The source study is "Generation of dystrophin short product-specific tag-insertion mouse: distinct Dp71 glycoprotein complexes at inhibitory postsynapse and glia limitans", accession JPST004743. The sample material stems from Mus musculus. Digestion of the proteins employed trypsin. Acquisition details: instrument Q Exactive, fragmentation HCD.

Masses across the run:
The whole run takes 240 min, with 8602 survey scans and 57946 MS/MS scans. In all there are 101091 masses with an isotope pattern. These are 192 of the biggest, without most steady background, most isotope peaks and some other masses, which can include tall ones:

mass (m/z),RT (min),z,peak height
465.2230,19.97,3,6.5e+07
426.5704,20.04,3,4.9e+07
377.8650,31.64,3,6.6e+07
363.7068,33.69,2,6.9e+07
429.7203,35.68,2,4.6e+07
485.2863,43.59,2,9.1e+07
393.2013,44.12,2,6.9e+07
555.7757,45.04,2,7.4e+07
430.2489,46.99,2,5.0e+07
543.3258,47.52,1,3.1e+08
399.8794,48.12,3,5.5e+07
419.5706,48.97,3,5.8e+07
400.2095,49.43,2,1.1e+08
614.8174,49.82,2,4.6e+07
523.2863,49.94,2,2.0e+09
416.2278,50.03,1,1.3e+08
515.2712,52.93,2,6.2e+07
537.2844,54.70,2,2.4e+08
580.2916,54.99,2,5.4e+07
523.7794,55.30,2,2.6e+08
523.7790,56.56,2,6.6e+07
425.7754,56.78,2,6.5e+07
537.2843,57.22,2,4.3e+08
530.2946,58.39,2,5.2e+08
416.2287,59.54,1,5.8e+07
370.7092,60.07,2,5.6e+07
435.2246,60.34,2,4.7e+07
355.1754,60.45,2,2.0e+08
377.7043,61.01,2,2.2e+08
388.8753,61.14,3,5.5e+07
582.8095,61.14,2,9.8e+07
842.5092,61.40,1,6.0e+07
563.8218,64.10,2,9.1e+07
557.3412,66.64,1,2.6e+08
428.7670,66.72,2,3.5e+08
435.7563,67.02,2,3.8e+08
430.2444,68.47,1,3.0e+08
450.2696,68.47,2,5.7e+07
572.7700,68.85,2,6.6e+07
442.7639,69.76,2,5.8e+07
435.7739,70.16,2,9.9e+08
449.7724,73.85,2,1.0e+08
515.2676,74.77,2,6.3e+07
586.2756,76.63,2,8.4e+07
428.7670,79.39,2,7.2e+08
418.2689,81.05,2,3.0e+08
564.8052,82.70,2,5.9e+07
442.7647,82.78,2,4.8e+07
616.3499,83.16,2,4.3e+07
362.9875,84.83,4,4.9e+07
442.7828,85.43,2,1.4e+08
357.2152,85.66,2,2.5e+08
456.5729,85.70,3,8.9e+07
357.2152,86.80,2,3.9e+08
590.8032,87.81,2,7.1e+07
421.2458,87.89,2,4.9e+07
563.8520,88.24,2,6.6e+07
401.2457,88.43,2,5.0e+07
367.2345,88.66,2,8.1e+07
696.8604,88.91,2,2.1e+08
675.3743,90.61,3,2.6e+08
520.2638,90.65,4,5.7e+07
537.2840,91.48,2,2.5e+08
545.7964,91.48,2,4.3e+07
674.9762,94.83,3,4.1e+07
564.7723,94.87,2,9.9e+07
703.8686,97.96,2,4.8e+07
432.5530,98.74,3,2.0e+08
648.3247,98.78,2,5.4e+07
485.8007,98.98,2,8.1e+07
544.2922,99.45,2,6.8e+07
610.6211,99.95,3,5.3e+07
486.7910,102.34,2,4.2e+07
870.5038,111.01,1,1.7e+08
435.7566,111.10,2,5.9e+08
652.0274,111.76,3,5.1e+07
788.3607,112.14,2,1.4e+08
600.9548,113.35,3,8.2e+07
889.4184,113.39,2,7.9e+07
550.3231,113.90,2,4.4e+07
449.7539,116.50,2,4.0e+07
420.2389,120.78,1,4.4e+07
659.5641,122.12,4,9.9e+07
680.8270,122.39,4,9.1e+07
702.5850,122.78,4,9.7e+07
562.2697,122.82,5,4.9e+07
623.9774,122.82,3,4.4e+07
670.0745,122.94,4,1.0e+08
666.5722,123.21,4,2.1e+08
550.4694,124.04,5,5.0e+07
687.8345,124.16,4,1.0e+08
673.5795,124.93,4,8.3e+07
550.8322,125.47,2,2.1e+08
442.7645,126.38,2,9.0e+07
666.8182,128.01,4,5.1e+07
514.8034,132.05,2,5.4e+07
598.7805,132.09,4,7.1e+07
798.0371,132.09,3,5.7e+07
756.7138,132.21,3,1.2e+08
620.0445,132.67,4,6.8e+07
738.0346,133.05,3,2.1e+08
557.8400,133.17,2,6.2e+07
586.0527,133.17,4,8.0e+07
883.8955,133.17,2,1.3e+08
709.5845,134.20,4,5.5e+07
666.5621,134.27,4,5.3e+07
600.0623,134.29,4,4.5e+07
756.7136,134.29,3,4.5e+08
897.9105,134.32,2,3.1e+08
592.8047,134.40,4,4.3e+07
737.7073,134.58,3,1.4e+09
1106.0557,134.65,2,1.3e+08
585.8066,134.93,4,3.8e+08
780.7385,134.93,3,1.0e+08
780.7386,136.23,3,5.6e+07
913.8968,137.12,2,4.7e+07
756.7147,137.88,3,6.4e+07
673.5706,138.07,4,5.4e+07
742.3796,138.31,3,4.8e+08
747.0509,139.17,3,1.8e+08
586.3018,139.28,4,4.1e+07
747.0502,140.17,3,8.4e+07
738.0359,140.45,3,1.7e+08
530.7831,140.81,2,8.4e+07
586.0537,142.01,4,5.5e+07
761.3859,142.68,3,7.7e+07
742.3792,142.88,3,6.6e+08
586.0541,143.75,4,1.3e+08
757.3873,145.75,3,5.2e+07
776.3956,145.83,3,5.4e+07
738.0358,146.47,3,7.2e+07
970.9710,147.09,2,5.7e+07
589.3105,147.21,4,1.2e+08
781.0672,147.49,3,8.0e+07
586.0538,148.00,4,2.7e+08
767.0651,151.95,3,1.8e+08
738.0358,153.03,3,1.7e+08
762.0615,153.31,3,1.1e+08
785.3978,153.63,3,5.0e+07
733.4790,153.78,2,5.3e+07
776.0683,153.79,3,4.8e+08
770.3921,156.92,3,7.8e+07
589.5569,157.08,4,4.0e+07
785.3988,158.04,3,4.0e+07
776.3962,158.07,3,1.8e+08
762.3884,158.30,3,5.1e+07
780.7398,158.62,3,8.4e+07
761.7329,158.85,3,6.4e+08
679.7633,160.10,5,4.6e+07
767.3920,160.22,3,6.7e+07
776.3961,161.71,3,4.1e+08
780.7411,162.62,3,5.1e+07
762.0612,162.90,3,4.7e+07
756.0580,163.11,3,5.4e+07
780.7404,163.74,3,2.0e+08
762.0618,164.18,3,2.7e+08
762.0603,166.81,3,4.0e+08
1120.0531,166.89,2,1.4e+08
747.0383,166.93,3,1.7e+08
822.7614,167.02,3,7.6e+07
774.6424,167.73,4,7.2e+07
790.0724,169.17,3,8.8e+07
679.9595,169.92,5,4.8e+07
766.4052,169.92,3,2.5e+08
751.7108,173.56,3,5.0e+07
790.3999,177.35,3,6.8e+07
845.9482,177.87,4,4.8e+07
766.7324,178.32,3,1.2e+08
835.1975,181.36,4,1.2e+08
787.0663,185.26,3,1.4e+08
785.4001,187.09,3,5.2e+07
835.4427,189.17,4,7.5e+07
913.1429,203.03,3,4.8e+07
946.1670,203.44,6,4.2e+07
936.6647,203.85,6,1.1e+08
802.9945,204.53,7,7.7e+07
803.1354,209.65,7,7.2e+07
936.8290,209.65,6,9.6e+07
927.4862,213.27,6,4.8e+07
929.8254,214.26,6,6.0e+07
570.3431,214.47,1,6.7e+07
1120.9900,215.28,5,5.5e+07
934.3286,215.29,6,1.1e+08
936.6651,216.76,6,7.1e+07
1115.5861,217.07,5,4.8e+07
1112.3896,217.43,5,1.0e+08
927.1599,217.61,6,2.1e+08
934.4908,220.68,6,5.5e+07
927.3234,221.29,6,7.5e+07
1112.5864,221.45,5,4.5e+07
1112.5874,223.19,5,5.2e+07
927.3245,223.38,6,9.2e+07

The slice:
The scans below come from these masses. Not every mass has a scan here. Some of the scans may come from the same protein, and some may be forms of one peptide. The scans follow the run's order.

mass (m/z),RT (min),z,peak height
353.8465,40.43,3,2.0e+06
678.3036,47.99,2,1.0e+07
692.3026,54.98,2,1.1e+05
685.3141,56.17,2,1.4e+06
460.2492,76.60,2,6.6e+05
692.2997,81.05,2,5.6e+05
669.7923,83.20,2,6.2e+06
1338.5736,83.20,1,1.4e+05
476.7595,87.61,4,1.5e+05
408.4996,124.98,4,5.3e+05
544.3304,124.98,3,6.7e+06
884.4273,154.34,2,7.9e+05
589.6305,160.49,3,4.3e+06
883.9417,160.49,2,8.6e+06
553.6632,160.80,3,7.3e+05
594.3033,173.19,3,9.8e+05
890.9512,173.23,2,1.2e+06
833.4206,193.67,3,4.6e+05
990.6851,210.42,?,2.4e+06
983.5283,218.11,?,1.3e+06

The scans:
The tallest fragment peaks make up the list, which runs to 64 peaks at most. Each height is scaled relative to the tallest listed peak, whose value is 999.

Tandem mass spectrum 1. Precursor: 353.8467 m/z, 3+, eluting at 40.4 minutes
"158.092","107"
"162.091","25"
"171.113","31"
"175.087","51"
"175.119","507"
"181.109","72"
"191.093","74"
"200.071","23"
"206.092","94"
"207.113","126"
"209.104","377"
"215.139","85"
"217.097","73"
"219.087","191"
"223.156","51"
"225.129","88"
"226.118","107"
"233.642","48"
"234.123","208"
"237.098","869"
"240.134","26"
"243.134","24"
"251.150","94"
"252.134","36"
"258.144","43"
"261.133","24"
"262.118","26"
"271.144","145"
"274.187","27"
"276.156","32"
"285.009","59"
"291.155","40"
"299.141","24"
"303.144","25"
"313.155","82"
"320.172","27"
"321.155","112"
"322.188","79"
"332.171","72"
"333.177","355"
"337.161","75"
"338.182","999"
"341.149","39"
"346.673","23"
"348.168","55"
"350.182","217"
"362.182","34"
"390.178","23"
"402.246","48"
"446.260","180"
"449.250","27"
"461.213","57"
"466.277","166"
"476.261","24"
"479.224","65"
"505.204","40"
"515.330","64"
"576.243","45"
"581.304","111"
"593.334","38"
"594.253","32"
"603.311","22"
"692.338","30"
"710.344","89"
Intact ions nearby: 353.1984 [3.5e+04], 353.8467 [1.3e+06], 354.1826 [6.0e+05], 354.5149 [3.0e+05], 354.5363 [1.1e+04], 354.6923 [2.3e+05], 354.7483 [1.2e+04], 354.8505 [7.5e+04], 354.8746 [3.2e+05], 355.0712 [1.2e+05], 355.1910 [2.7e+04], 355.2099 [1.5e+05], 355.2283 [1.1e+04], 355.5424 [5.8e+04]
Fragment ions: 175.119 y1 +R, 338.182 y2 +Y, 466.277 y3 +K, 233.642 y3²⁺, 581.304 y4 +D, 291.155 y4²⁺, 710.344 y5 +E, 237.098 b2 +[Formyl]-AH, 350.182 b3 +L, 479.224 b4 +E, 594.253 b5 +D, 158.092 y1-NH3, 320.172 y2-H2O, 321.155 y2-NH3, 449.250 y3-NH3, 225.129 y3-NH3²⁺, 692.338 y5-H2O, 346.673 y5-H2O²⁺, 219.087 b2-H2O, 332.171 b3-H2O, 461.213 b4-H2O, 576.243 b5-H2O, 209.104 a2, 322.188 a3, 348.168 parent-NH3³⁺, 215.139 internal LE-CO, 223.156 internal HL-CO, 243.134 internal LE, 251.150 internal HL
Putative peptide: [Formyl]-AHLEDKYR
How sure: 90%
Alternative assignments: none close
Protein: Dystrophin (Dmd, P11531)

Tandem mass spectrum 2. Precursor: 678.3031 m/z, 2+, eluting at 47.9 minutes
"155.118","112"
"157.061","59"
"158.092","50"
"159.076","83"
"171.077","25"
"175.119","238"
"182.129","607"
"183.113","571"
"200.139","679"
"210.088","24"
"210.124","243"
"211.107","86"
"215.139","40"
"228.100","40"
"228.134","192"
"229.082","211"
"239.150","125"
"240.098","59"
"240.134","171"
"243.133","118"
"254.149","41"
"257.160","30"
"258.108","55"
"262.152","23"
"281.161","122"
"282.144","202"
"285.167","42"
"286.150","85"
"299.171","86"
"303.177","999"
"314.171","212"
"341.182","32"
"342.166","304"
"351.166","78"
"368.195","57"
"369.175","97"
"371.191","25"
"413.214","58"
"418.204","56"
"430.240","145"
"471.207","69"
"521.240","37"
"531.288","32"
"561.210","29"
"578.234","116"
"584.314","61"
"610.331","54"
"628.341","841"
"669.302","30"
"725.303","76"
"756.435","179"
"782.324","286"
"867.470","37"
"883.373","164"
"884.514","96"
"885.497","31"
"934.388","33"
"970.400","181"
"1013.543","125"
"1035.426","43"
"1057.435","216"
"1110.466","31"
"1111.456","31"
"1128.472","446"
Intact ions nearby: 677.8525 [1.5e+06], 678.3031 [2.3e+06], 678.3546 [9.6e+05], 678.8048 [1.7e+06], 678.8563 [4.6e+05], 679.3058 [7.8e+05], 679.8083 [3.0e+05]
Fragment ions: 175.119 y1 +R, 303.177 y2 +Q, 418.204 y3 +D, 578.234 y4 +C[Carbamidomethyl], 725.303 y5 +F, 782.324 y6 +G, 883.373 y7 +T, 970.400 y8 +S, 1057.435 y9 +S, 1128.472 y10 +A, 228.134 b2 +QV, 299.171 b3 +A, 158.092 y1-NH3, 285.167 y2-H2O, 286.150 y2-NH3, 561.210 y4-NH3, 1110.466 y10-H2O, 1111.456 y10-NH3, 210.124 b2-H2O, 211.107 b2-NH3, 281.161 b3-H2O, 282.144 b3-NH3, 368.195 b4-H2O, 369.175 b4-NH3, 1035.426 b10-H2O, 200.139 a2, 669.302 parent-H2O²⁺, 159.076 internal AS
Putative peptide: QVASSTGFC[Carbamidomethyl]DQR
How sure: 99%
Alternative assignments: none close
Protein: Dystrophin (Dmd, P11531)

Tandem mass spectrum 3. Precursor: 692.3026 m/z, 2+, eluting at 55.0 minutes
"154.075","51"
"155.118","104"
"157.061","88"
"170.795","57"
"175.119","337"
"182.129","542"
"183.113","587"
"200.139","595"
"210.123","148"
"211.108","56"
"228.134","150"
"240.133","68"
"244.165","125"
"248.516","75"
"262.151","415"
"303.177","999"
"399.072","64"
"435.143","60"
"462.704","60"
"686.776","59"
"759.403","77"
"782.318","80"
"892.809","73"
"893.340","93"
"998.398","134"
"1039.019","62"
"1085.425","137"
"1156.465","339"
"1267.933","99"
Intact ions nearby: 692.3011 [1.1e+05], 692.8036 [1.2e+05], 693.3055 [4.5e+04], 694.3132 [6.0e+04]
Relative to scan 2, the neutral mass is about 28.00 Da heavier. Shared peaks include scan 2's b2, y1, y2 and y6. Shifted by that mass: that scan's y8 to 998.398, y9 to 1085.425, y10 to 1156.465.
Fragment ions: 175.119 y1 +R, 303.177 y2 +Q, 782.318 y6, 998.398 y8 +S[Formyl]T, 1085.425 y9 +S, 1156.465 y10 +A, 228.134 b2 +QV, 210.123 b2-H2O, 211.108 b2-NH3, 200.139 a2
Putative peptide: QVASS[Formyl]TGFC[Carbamidomethyl]DQR
How sure: 70%
Alternative assignments: QVASST[Formyl]GFC[Carbamidomethyl]DQR (20%)
The fragments leave the site open.
Protein: Dystrophin (Dmd, P11531)

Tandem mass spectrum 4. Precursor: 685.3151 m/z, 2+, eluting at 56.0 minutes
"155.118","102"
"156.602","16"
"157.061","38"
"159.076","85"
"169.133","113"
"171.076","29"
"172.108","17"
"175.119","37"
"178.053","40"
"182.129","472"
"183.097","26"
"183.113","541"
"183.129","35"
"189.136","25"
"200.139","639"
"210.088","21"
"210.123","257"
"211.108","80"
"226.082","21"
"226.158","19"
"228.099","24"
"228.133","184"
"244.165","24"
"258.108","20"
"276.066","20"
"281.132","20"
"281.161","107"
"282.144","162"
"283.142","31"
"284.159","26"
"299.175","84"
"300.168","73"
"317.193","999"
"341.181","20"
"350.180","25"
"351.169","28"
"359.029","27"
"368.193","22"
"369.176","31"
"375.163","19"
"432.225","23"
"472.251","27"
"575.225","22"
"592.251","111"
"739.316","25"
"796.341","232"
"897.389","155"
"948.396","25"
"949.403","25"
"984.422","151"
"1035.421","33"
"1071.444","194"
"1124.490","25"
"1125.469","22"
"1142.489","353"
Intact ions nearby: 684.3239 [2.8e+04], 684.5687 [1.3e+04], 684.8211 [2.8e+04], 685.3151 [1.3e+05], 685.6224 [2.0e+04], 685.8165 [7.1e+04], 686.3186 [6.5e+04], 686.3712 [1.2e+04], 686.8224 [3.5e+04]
Compared with scan 2, the neutral mass is about 14.02 Da heavier. Recurring here: scan 2's b2 and b3. Shifted by that mass: that scan's y2 to 317.193, y3 to 432.225, y4 to 592.251, y5 to 739.316, y6 to 796.341.
Fragment ions: 189.136 y1 +R[Methyl], 317.193 y2 +Q, 432.225 y3 +D, 592.251 y4 +C[Carbamidomethyl], 739.316 y5 +F, 796.341 y6 +G, 897.389 y7 +T, 984.422 y8 +S, 1071.444 y9 +S, 1142.489 y10 +A, 228.133 b2 +QV, 299.175 b3 +A, 172.108 y1-NH3, 300.168 y2-NH3, 575.225 y4-NH3, 1124.490 y10-H2O, 1125.469 y10-NH3, 210.123 b2-H2O, 211.108 b2-NH3, 281.161 b3-H2O, 282.144 b3-NH3, 368.193 b4-H2O, 369.176 b4-NH3, 1035.421 b10-H2O, 200.139 a2, 159.076 internal AS, 276.066 internal C[Carbamidomethyl]D
Putative peptide: QVASSTGFC[Carbamidomethyl]DQR[Methyl]
How sure: 90%
Alternative assignments: none close
Protein: Dystrophin (Dmd, P11531)

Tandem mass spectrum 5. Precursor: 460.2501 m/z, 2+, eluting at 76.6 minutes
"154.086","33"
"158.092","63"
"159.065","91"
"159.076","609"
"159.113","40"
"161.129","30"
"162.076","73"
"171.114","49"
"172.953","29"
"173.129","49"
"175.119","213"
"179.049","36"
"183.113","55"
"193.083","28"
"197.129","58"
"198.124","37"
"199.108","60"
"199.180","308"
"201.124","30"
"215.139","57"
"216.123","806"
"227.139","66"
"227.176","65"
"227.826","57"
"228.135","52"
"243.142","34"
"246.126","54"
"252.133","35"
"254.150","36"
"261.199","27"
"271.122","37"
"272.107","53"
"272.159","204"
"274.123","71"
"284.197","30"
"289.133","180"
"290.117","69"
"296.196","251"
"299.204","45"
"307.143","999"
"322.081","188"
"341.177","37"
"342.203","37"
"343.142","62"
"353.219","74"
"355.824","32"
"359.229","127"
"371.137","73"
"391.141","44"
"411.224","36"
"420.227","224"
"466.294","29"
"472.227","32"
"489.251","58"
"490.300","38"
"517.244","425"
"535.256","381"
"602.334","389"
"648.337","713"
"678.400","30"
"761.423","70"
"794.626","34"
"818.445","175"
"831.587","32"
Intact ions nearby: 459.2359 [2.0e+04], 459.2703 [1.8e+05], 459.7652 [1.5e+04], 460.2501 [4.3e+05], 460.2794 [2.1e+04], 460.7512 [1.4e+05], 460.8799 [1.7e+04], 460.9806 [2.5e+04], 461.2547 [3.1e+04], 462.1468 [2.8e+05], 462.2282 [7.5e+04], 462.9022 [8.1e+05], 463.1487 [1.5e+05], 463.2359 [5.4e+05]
Fragment ions: 307.143 y2 +C[Carbamidomethyl]K, 420.227 y3 +L, 535.256 y4 +S[Formyl], 648.337 y5 +I, 761.423 y6 +I, 818.445 y7 +G, 159.076 b2 +TG, 272.159 b3 +I, 289.133 y2-H2O, 290.117 y2-NH3, 517.244 y4-H2O, 254.150 b3-H2O, 171.114 internal GI, 199.180 internal II-CO, 227.176 internal II, 246.126 internal LC[Carbamidomethyl]-CO, 274.123 internal LC[Carbamidomethyl], 284.197 internal GII, 342.203 internal IIS[Formyl]
Putative peptide: TGIIS[Formyl]LC[Carbamidomethyl]K
How sure: 90%
Alternative assignments: none close
Protein: Dystrophin (Dmd, P11531)

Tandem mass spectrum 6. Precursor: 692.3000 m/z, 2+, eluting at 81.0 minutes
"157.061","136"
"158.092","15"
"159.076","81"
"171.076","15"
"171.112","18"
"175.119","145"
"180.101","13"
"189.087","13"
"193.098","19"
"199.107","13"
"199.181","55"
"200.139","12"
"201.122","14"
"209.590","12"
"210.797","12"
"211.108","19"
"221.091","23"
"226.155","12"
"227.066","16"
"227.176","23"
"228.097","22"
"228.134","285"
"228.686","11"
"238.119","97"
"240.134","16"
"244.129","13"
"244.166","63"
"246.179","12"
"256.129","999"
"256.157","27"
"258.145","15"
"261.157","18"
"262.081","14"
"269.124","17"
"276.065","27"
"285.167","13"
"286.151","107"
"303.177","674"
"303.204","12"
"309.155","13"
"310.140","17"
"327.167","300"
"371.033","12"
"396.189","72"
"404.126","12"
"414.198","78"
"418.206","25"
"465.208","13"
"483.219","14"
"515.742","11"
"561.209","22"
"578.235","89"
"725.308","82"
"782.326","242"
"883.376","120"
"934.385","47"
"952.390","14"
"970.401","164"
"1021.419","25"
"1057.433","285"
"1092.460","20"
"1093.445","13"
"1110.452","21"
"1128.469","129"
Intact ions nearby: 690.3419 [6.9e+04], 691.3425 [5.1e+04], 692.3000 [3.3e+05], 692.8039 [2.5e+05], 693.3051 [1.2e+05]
Against scan 2, the neutral mass is about 27.99 Da heavier. Recurring here: that scan's y3, y4, y5, y6, y7, y8, y9 and y10. Shifted by that mass: scan 2's b2 to 256.129, b3 to 327.167.
Fragment ions: 175.119 y1 +R, 303.177 y2 +Q, 418.206 y3 +D, 578.235 y4 +C[Carbamidomethyl], 725.308 y5 +F, 782.326 y6 +G, 883.376 y7 +T, 970.401 y8 +S, 1057.433 y9 +S, 1128.469 y10 +A, 157.061 b1 +[Formyl]-Q, 256.129 b2 +V, 327.167 b3 +A, 414.198 b4 +S, 158.092 y1-NH3, 285.167 y2-H2O, 286.151 y2-NH3, 561.209 y4-NH3, 952.390 y8-H2O, 1110.452 y10-H2O, 238.119 b2-H2O, 309.155 b3-H2O, 310.140 b3-NH3, 396.189 b4-H2O, 483.219 b5-H2O, 228.134 a2, 159.076 internal AS, 171.076 internal ST-H2O, 171.112 internal VA, 189.087 internal ST, 240.134 internal VAS-H2O, 258.145 internal VAS, 276.065 internal C[Carbamidomethyl]D, 404.126 internal C[Carbamidomethyl]DQ
Putative peptide: [Formyl]-QVASSTGFC[Carbamidomethyl]DQR
How sure: 90%
Alternative assignments: none close
Protein: Dystrophin (Dmd, P11531)

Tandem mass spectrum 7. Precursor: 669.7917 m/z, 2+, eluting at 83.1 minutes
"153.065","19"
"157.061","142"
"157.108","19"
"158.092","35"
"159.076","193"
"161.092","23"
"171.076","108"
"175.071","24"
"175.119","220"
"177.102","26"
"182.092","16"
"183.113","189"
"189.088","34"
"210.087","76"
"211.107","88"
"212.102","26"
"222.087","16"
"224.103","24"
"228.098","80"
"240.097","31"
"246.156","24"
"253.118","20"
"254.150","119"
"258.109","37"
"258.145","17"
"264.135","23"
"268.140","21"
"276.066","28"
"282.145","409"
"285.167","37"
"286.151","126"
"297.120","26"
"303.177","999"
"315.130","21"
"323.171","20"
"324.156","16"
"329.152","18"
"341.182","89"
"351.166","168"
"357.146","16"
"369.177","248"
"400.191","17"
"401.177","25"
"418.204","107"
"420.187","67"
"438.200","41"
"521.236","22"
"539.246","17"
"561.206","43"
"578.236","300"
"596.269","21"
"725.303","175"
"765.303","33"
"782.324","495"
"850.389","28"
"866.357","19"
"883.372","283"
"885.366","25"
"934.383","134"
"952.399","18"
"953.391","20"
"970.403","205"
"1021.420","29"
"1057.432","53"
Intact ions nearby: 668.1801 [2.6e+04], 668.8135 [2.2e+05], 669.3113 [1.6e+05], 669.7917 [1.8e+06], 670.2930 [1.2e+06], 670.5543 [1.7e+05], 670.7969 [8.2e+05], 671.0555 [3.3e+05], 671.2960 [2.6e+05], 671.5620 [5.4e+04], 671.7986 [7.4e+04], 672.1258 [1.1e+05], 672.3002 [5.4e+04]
Compared with scan 2, this peptide measures about 17.02 Da lighter. Recurring here: scan 2's y2, y3, y4, y5, y6, y7, y8 and y9. Moved by the same mass: scan 2's b2 to 211.107, b3 to 282.145.
Fragment ions: 175.119 y1 +R, 303.177 y2 +Q, 418.204 y3 +D, 578.236 y4 +C[Carbamidomethyl], 725.303 y5 +F, 782.324 y6 +G, 883.372 y7 +T, 970.403 y8 +S, 1057.432 y9 +S, 211.107 b2 +[Gln->pyro-Glu]-QV, 282.145 b3 +A, 369.177 b4 +S, 157.108 y1-H2O, 158.092 y1-NH3, 285.167 y2-H2O, 286.151 y2-NH3, 400.191 y3-H2O, 401.177 y3-NH3, 561.206 y4-NH3, 765.303 y6-NH3, 952.399 y8-H2O, 264.135 b3-H2O, 351.166 b4-H2O, 438.200 b5-H2O, 539.246 b6-H2O, 596.269 b7-H2O, 183.113 a2, 254.150 a3, 341.182 a4, 157.061 internal SS-H2O, 159.076 internal AS, 161.092 internal ST-CO, 171.076 internal ST-H2O, 175.071 internal SS, 189.088 internal ST, 258.145 internal VAS, 276.066 internal C[Carbamidomethyl]D
Putative peptide: [Gln->pyro-Glu]-QVASSTGFC[Carbamidomethyl]DQR
How sure: 99%
Alternative assignments: none close
Protein: Dystrophin (Dmd, P11531)

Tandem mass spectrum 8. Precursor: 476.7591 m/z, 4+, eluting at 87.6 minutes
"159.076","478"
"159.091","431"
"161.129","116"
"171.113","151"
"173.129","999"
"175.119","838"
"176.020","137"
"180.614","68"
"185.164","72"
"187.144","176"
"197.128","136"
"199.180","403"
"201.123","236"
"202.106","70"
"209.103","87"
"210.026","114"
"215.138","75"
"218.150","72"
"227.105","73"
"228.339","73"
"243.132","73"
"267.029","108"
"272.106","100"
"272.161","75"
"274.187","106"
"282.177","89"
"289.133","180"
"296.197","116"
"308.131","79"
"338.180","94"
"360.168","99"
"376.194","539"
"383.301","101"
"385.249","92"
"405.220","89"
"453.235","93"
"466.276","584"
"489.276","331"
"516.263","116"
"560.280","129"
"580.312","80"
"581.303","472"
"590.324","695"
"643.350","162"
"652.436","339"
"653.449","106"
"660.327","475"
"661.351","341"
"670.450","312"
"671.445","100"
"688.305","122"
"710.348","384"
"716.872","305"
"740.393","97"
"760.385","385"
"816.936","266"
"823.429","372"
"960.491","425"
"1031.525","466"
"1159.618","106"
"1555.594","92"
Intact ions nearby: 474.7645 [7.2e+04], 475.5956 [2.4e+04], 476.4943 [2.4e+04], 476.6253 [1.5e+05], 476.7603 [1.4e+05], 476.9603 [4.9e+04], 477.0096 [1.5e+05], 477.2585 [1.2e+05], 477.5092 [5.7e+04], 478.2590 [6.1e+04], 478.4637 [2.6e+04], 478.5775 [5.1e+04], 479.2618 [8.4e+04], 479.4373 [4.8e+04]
Relative to scan 1, the neutral mass is about 844.49 Da heavier. Recurring here: that scan's y1, y2, y3, y4 and y5.
Fragment ions: 175.119 y1 +R, 338.180 y2 +Y, 466.276 y3 +K, 581.303 y4 +D, 710.348 y5 +E, 823.429 y6 +L, 960.491 y7 +H, 1031.525 y8 +A, 516.263 y8²⁺, 1159.618 y9 +K, 580.312 y9²⁺, 660.327 y10²⁺ +C[Carbamidomethyl], 716.872 y11²⁺ +L, 760.385 y12²⁺ +S, 816.936 y13²⁺ +I, 159.076 b2 +TG, 272.161 b3 +I, 385.249 b4 +I, 171.113 internal GI, 173.129 internal IS-CO, 201.123 internal IS, 209.103 internal AH, 215.138 internal LE-CO, 243.132 internal LE, 289.133 internal C[Carbamidomethyl]K, 360.168 internal C[Carbamidomethyl]KA
Putative peptide: TGIISLC[Carbamidomethyl]KAHLEDKYR
How sure: 99%
Alternative assignments: none close
Protein: Dystrophin (Dmd, P11531)

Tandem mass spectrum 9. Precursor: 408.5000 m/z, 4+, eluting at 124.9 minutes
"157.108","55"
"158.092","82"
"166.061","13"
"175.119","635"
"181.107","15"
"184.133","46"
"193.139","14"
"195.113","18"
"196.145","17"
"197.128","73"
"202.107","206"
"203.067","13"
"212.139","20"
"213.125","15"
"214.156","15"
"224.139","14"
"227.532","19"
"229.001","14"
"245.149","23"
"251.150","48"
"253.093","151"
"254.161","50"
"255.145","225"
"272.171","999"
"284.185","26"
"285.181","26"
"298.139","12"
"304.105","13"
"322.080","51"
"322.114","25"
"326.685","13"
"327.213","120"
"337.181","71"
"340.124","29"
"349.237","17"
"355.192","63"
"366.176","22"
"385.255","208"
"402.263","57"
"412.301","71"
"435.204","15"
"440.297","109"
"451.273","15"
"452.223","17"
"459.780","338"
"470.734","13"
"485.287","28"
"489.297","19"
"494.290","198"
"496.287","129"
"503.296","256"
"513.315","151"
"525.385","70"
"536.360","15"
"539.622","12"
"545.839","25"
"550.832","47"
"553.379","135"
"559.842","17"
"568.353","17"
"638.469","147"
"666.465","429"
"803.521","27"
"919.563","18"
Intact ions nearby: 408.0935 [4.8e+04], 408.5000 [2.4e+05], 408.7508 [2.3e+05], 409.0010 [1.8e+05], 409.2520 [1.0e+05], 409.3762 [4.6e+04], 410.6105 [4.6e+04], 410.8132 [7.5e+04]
Fragment ions: 175.119 y1 +R, 272.171 y2 +P, 385.255 y3 +I, 513.315 y4 +Q, 327.213 b3 +RLG, 440.297 b4 +L, 553.379 b5 +L, 666.465 b6 +L, 803.521 b7 +H, 402.263 b7²⁺, 459.780 b8²⁺ +D, 503.296 b9²⁺ +S, 559.842 b10²⁺ +I, 157.108 y1-H2O, 158.092 y1-NH3, 254.161 y2-H2O, 255.145 y2-NH3, 496.287 y4-NH3, 212.139 b4-NH3²⁺, 536.360 b5-NH3, 494.290 b9-H2O²⁺, 550.832 b10-H2O²⁺, 412.301 a4, 525.385 a5, 638.469 a6, 203.067 internal DS, 251.150 internal LH, 253.093 internal HD, 322.114 internal HDS-H2O, 340.124 internal HDS, 366.176 internal LHD
Putative peptide: RLGLLLHDSIQIPR
How sure: 99%
Alternative assignments: none close
Protein: Dystrophin (Dmd, P11531)

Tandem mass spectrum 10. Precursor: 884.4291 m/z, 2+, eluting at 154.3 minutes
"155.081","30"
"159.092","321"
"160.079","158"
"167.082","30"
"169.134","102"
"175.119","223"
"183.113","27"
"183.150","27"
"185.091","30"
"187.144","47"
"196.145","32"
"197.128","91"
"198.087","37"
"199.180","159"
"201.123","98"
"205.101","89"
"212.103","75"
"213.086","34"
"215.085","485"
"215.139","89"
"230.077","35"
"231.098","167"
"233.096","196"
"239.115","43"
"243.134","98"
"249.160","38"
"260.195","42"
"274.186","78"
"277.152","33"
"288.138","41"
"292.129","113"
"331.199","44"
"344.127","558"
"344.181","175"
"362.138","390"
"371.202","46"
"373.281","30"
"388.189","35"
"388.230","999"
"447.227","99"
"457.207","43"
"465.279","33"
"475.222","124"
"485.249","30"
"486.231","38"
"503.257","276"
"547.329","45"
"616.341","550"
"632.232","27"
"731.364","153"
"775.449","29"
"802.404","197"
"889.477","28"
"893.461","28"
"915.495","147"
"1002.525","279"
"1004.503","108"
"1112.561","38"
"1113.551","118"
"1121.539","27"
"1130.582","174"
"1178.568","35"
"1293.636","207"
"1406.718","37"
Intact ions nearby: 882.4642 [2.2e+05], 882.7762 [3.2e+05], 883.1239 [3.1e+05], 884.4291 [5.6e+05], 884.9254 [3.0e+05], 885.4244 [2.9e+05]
Fragment ions: 175.119 y1 +R, 274.186 y2 +V, 388.230 y3 +N, 503.257 y4 +N[Deamidated], 616.341 y5 +L, 731.364 y6 +D, 802.404 y7 +A, 915.495 y8 +L, 1002.525 y9 +S, 1130.582 y10 +Q, 1293.636 y11 +Y, 1406.718 y12 +L, 233.096 b2 +MT, 362.138 b3 +E, 475.222 b4 +L, 371.202 y3-NH3, 485.249 y4-H2O, 486.231 y4-NH3, 1112.561 y10-H2O, 1113.551 y10-NH3, 215.085 b2-H2O, 344.127 b3-H2O, 457.207 b4-H2O, 205.101 a2, 447.227 a4, 183.113 internal SL-H2O, 201.123 internal SL, 213.086 internal TE-H2O, 215.139 internal EL-CO, 230.077 internal N[Deamidated]N, 231.098 internal TE, 243.134 internal EL, 249.160 internal LY-CO, 277.152 internal LY, 292.129 internal YQ, 344.181 internal TEL
Putative peptide: MTELYQSLADLN[Deamidated]NVR
How sure: 98%
Alternative assignments: none close
Protein: Dystrophin (Dmd, P11531)

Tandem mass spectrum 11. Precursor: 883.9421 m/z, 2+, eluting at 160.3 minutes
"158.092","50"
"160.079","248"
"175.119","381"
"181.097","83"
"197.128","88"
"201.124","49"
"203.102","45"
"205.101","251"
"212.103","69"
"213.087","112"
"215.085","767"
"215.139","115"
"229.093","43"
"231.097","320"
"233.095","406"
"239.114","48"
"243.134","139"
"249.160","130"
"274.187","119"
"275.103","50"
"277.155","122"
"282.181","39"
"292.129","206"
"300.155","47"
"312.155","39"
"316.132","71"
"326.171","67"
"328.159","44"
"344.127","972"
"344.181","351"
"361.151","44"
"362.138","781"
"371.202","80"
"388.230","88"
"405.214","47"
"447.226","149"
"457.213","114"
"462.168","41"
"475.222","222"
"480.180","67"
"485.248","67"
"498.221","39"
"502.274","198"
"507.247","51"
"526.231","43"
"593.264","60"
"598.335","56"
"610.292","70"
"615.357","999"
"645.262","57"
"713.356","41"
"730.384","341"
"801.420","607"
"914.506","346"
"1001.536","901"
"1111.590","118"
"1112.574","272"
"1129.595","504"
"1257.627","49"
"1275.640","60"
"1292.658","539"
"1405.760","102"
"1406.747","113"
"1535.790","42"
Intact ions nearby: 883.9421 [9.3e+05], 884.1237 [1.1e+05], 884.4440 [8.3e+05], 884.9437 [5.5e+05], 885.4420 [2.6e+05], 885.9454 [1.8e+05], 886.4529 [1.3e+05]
Against scan 10, the neutral mass is about 0.97 Da lighter. Shared peaks include that scan's b2, b3, b4, y1, y2 and y3. Moved by the same mass: scan 10's y4 to 502.274, y5 to 615.357, y6 to 730.384, y7 to 801.420, y8 to 914.506.
Fragment ions: 175.119 y1 +R, 274.187 y2 +V, 388.230 y3 +N, 502.274 y4 +N, 615.357 y5 +L, 730.384 y6 +D, 801.420 y7 +A, 914.506 y8 +L, 1001.536 y9 +S, 1129.595 y10 +Q, 1292.658 y11 +Y, 233.095 b2 +MT, 362.138 b3 +E, 475.222 b4 +L, 158.092 y1-NH3, 371.202 y3-NH3, 485.248 y4-NH3, 598.335 y5-NH3, 713.356 y6-NH3, 1111.590 y10-H2O, 1112.574 y10-NH3, 1275.640 y11-NH3, 215.085 b2-H2O, 344.127 b3-H2O, 457.213 b4-H2O, 205.101 a2, 447.226 a4, 201.124 internal SL, 203.102 internal TE-CO, 213.087 internal TE-H2O, 215.139 internal EL-CO, 229.093 internal NN, 231.097 internal TE, 243.134 internal EL, 249.160 internal LY-CO, 277.155 internal LY, 292.129 internal YQ, 300.155 internal LAD, 326.171 internal TEL-H2O, 328.159 internal NNV, 344.181 internal TEL, 405.214 internal LYQ, 507.247 internal TELY
Putative peptide: MTELYQSLADLNNVR
How sure: 99%
Alternative assignments: none close
Protein: Dystrophin (Dmd, P11531)

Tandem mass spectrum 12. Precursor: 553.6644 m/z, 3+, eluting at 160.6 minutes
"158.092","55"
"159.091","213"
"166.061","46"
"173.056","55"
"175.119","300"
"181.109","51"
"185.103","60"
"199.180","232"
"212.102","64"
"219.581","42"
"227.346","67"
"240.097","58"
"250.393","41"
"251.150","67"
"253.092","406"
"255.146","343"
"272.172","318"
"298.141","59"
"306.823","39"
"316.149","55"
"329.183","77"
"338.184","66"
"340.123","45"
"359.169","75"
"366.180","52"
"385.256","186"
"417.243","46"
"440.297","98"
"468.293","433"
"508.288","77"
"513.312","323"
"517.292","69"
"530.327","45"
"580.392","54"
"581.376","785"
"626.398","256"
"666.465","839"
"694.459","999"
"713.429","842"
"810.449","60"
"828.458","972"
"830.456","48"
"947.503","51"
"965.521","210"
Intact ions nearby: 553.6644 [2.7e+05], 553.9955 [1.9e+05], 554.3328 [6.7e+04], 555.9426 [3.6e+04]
Relative to scan 9, the neutral mass is about 28.00 Da heavier. Recurring here: scan 9's y1, y2, y3 and y4. Shifted by that mass, divided by the ion's charge: that scan's b4 to 468.293, b5 to 581.376, b6 to 694.459, b9²⁺ to 517.292.
Fragment ions: 175.119 y1 +R, 272.172 y2 +P, 385.256 y3 +I, 513.312 y4 +Q, 626.398 y5 +I, 713.429 y6 +S, 828.458 y7 +D, 965.521 y8 +H, 185.103 b1 +[Formyl]-R, 468.293 b4 +LGL, 581.376 b5 +L, 694.459 b6 +L, 517.292 b9²⁺ +HDS, 158.092 y1-NH3, 255.146 y2-NH3, 810.449 y7-H2O, 947.503 y8-H2O, 338.184 b3-NH3, 508.288 b9-H2O²⁺, 440.297 a4, 666.465 a6, 251.150 internal LH, 253.092 internal HD, 298.141 internal DSI-H2O, 316.149 internal DSI, 329.183 internal SIQ, 340.123 internal HDS, 366.180 internal LHD
Putative peptide: [Formyl]-RLGLLLHDSIQIPR
How sure: 90%
Alternative assignments: none close
Protein: Dystrophin (Dmd, P11531)

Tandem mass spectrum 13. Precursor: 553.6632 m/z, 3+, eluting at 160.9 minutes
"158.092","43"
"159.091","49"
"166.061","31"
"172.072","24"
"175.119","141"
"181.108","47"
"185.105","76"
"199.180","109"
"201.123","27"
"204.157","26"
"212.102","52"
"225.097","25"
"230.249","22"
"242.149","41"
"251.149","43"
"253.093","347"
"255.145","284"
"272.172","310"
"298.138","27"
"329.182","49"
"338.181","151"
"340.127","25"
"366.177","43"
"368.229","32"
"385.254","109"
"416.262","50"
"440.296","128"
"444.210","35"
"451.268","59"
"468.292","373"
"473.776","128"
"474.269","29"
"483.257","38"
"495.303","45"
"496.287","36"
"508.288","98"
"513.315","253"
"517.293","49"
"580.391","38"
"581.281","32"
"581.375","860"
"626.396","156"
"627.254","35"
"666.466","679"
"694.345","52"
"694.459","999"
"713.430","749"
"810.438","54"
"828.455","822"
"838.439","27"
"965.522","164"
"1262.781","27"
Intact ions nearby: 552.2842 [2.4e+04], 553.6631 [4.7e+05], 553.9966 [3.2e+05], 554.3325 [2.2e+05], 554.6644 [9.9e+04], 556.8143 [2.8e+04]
The same precursor as scan 12 and at about the same time. The peaks in common include scan 12's y1, y2, y3, y4, y5, y6, y7 and y8.
Fragment ions: 175.119 y1 +R, 272.172 y2 +P, 385.254 y3 +I, 513.315 y4 +Q, 626.396 y5 +I, 713.430 y6 +S, 828.455 y7 +D, 965.522 y8 +H, 483.257 y8²⁺, 185.105 b1 +[Formyl]-R, 468.292 b4 +LGL, 581.375 b5 +L, 694.459 b6 +L, 416.262 b7²⁺ +H, 473.776 b8²⁺ +D, 517.293 b9²⁺ +S, 158.092 y1-NH3, 255.145 y2-NH3, 368.229 y3-NH3, 495.303 y4-H2O, 496.287 y4-NH3, 810.438 y7-H2O, 338.181 b3-NH3, 451.268 b4-NH3, 508.288 b9-H2O²⁺, 440.296 a4, 666.466 a6, 201.123 internal SI, 225.097 internal HD-CO, 242.149 internal IQ, 251.149 internal LH, 253.093 internal HD, 329.182 internal SIQ, 340.127 internal HDS, 366.177 internal LHD, 444.210 internal DSIQ
Putative peptide: [Formyl]-RLGLLLHDSIQIPR
How sure: 90%
Alternative assignments: none close
Protein: Dystrophin (Dmd, P11531)

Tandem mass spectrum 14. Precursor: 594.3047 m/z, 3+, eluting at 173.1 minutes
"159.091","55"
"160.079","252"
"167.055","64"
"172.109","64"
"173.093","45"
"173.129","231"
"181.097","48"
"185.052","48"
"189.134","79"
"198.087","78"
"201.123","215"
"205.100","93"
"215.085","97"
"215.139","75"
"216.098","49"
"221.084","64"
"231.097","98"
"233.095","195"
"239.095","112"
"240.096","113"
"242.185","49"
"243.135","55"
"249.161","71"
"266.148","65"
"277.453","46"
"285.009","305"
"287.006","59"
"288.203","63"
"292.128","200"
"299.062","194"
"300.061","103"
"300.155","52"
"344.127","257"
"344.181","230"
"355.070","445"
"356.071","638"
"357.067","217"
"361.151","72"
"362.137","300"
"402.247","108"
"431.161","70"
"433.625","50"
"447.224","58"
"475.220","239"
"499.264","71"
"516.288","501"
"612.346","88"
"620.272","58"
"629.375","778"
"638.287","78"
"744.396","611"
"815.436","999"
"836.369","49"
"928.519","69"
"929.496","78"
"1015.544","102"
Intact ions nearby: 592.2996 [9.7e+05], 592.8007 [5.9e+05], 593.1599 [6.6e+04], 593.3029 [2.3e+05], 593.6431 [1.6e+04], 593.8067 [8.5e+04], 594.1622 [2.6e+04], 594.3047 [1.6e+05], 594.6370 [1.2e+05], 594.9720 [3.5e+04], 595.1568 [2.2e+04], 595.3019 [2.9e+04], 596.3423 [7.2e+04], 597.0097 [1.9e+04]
Against scan 11, the neutral mass is about 14.02 Da heavier. Shared peaks include that scan's b2, b3 and b4. Moved by the same mass: scan 11's y2 to 288.203, y3 to 402.247, y4 to 516.288, y5 to 629.375, y6 to 744.396.
Fragment ions: 189.134 y1 +R[Methyl], 288.203 y2 +V, 402.247 y3 +N, 516.288 y4 +N, 629.375 y5 +L, 744.396 y6 +D, 815.436 y7 +A, 928.519 y8 +L, 1015.544 y9 +S, 233.095 b2 +MT, 362.137 b3 +E, 475.220 b4 +L, 638.287 b5 +Y, 172.109 y1-NH3, 499.264 y4-NH3, 612.346 y5-NH3, 215.085 b2-H2O, 344.127 b3-H2O, 620.272 b5-H2O, 205.100 a2, 447.224 a4, 173.129 internal SL-CO, 198.087 internal QS-H2O, 201.123 internal SL, 215.139 internal EL-CO, 216.098 internal QS, 231.097 internal TE, 243.135 internal EL, 292.128 internal YQ, 300.155 internal LAD, 344.181 internal TEL
Putative peptide: MTELYQSLADLNNVR[Methyl]
How sure: 90%
Alternative assignments: none close
Protein: Dystrophin (Dmd, P11531)

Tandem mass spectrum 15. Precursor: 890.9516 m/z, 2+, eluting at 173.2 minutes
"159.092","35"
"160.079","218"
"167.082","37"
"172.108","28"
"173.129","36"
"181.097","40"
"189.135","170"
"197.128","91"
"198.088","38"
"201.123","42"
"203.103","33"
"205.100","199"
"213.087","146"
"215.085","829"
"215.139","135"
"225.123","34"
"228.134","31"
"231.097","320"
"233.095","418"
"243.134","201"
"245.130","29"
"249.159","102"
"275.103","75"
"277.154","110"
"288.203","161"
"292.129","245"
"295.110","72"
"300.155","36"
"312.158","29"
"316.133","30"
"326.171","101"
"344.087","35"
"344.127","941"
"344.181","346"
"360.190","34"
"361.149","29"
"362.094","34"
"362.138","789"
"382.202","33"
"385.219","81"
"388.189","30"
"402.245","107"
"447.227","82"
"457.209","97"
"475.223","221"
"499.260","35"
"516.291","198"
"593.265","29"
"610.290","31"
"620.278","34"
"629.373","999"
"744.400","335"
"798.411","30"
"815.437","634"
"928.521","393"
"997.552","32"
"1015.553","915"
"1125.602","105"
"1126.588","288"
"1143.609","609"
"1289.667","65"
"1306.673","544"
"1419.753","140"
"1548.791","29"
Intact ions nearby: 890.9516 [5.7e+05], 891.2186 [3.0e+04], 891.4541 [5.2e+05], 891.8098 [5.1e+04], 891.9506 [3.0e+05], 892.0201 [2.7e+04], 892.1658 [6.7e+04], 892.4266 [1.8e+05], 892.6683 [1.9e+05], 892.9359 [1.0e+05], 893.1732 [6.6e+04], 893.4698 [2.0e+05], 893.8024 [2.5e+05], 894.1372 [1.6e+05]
Same neutral mass as scan 14, at another charge and at about the same time. Recurring here: scan 14's y2, y3, y4, y5, y6, y7, y8 and y9.
Fragment ions: 189.135 y1 +R[Methyl], 288.203 y2 +V, 402.245 y3 +N, 516.291 y4 +N, 629.373 y5 +L, 744.400 y6 +D, 815.437 y7 +A, 928.521 y8 +L, 1015.553 y9 +S, 1143.609 y10 +Q, 1306.673 y11 +Y, 1419.753 y12 +L, 1548.791 y13 +E, 233.095 b2 +MT, 362.138 b3 +E, 475.223 b4 +L, 172.108 y1-NH3, 385.219 y3-NH3, 499.260 y4-NH3, 798.411 y7-NH3, 1125.602 y10-H2O, 1126.588 y10-NH3, 215.085 b2-H2O, 344.127 b3-H2O, 457.209 b4-H2O, 620.278 b5-H2O, 205.100 a2, 447.227 a4, 173.129 internal SL-CO, 201.123 internal SL, 203.103 internal TE-CO, 213.087 internal TE-H2O, 215.139 internal EL-CO, 225.123 internal EL-H2O, 228.134 internal LN, 231.097 internal TE, 243.134 internal EL, 249.159 internal LY-CO, 277.154 internal LY, 292.129 internal YQ, 300.155 internal LAD, 326.171 internal TEL-H2O, 344.181 internal TEL
Putative peptide: MTELYQSLADLNNVR[Methyl]
How sure: 90%
Alternative assignments: none close
Protein: Dystrophin (Dmd, P11531)

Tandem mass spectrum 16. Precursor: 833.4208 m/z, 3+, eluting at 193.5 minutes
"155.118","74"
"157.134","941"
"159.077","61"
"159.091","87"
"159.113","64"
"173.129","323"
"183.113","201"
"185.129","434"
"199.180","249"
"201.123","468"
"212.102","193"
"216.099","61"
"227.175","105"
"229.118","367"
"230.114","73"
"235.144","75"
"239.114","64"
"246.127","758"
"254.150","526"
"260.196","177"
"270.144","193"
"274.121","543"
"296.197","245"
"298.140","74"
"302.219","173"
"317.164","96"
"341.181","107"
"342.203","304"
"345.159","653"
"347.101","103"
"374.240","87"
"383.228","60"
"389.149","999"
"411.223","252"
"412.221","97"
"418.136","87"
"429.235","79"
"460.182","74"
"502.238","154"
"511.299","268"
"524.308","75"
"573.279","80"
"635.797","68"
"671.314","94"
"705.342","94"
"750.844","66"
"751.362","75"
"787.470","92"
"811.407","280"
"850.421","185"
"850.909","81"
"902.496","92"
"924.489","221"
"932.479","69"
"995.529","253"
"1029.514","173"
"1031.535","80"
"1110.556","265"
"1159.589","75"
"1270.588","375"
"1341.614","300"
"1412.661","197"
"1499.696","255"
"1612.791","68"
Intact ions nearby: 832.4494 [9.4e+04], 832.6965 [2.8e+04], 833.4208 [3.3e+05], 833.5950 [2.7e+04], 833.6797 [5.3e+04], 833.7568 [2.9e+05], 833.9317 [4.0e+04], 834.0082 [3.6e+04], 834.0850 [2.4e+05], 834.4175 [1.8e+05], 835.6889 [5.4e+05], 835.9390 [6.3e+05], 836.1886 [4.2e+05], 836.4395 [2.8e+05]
Fragment ions: 260.196 y2 +LK, 374.240 y3 +N, 511.299 y4 +H, 811.407 y6 +D[Carbamidomethyl]Q, 924.489 y7 +L, 995.529 y8 +A, 1110.556 y9 +D, 1270.588 y10 +C[Carbamidomethyl], 635.797 y10²⁺, 1341.614 y11 +A, 671.314 y11²⁺, 1412.661 y12 +A, 1499.696 y13 +S, 1612.791 y14 +L, 185.129 b2 +AL, 345.159 b3 +C[Carbamidomethyl], 157.134 a2, 317.164 a3, 212.102 internal SAA-H2O, 230.114 internal SAA, 342.203 internal LDL, 347.101 internal AC[Carbamidomethyl]D, 389.149 internal C[Carbamidomethyl]LD, 429.235 internal DLLS, 502.238 internal LC[Carbamidomethyl]LD
Putative peptide: ALC[Carbamidomethyl]LDLLSLSAAC[Carbamidomethyl]DALD[Carbamidomethyl]QHNLK
How sure: 70%
Alternative assignments: none close
Protein: Dystrophin (Dmd, P11531), if the peptide is right

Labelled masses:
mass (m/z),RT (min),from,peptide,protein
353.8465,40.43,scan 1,[Formyl]-AHLEDKYR,Dmd
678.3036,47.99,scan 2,QVASSTGFC[Carbamidomethyl]DQR,Dmd
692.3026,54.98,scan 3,QVASS[Formyl]TGFC[Carbamidomethyl]DQR (site uncertain),Dmd
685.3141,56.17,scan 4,QVASSTGFC[Carbamidomethyl]DQR[Methyl],Dmd
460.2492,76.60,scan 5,TGIIS[Formyl]LC[Carbamidomethyl]K,Dmd
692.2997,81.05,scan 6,[Formyl]-QVASSTGFC[Carbamidomethyl]DQR,Dmd
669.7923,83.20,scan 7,[Gln->pyro-Glu]-QVASSTGFC[Carbamidomethyl]DQR,Dmd
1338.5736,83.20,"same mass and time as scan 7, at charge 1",[Gln->pyro-Glu]-QVASSTGFC[Carbamidomethyl]DQR,Dmd
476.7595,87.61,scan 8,TGIISLC[Carbamidomethyl]KAHLEDKYR,Dmd
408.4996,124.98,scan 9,RLGLLLHDSIQIPR,Dmd
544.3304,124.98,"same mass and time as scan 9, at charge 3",RLGLLLHDSIQIPR,Dmd
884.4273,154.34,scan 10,MTELYQSLADLN[Deamidated]NVR,Dmd
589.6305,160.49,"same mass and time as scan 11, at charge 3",MTELYQSLADLNNVR,Dmd
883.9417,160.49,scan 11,MTELYQSLADLNNVR,Dmd
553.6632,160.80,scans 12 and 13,[Formyl]-RLGLLLHDSIQIPR,Dmd
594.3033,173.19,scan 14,MTELYQSLADLNNVR[Methyl],Dmd
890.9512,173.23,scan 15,MTELYQSLADLNNVR[Methyl],Dmd
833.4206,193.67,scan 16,ALC[Carbamidomethyl]LDLLSLSAAC[Carbamidomethyl]DALD[Carbamidomethyl]QHNLK (uncertain),"Dmd, if the peptide is right"
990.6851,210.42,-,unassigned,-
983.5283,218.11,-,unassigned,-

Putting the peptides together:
- Scans 1, 2, 3, 4, 5, 6, 7, 8, 9, 10, 11, 12, 13, 14 and 15: 6 peptides of Dystrophin (Dmd, P11531). These scans cover residues 3081-3095, 3194-3209 and 3214-3239 of its 3678 residues. Scan 16 may belong here too.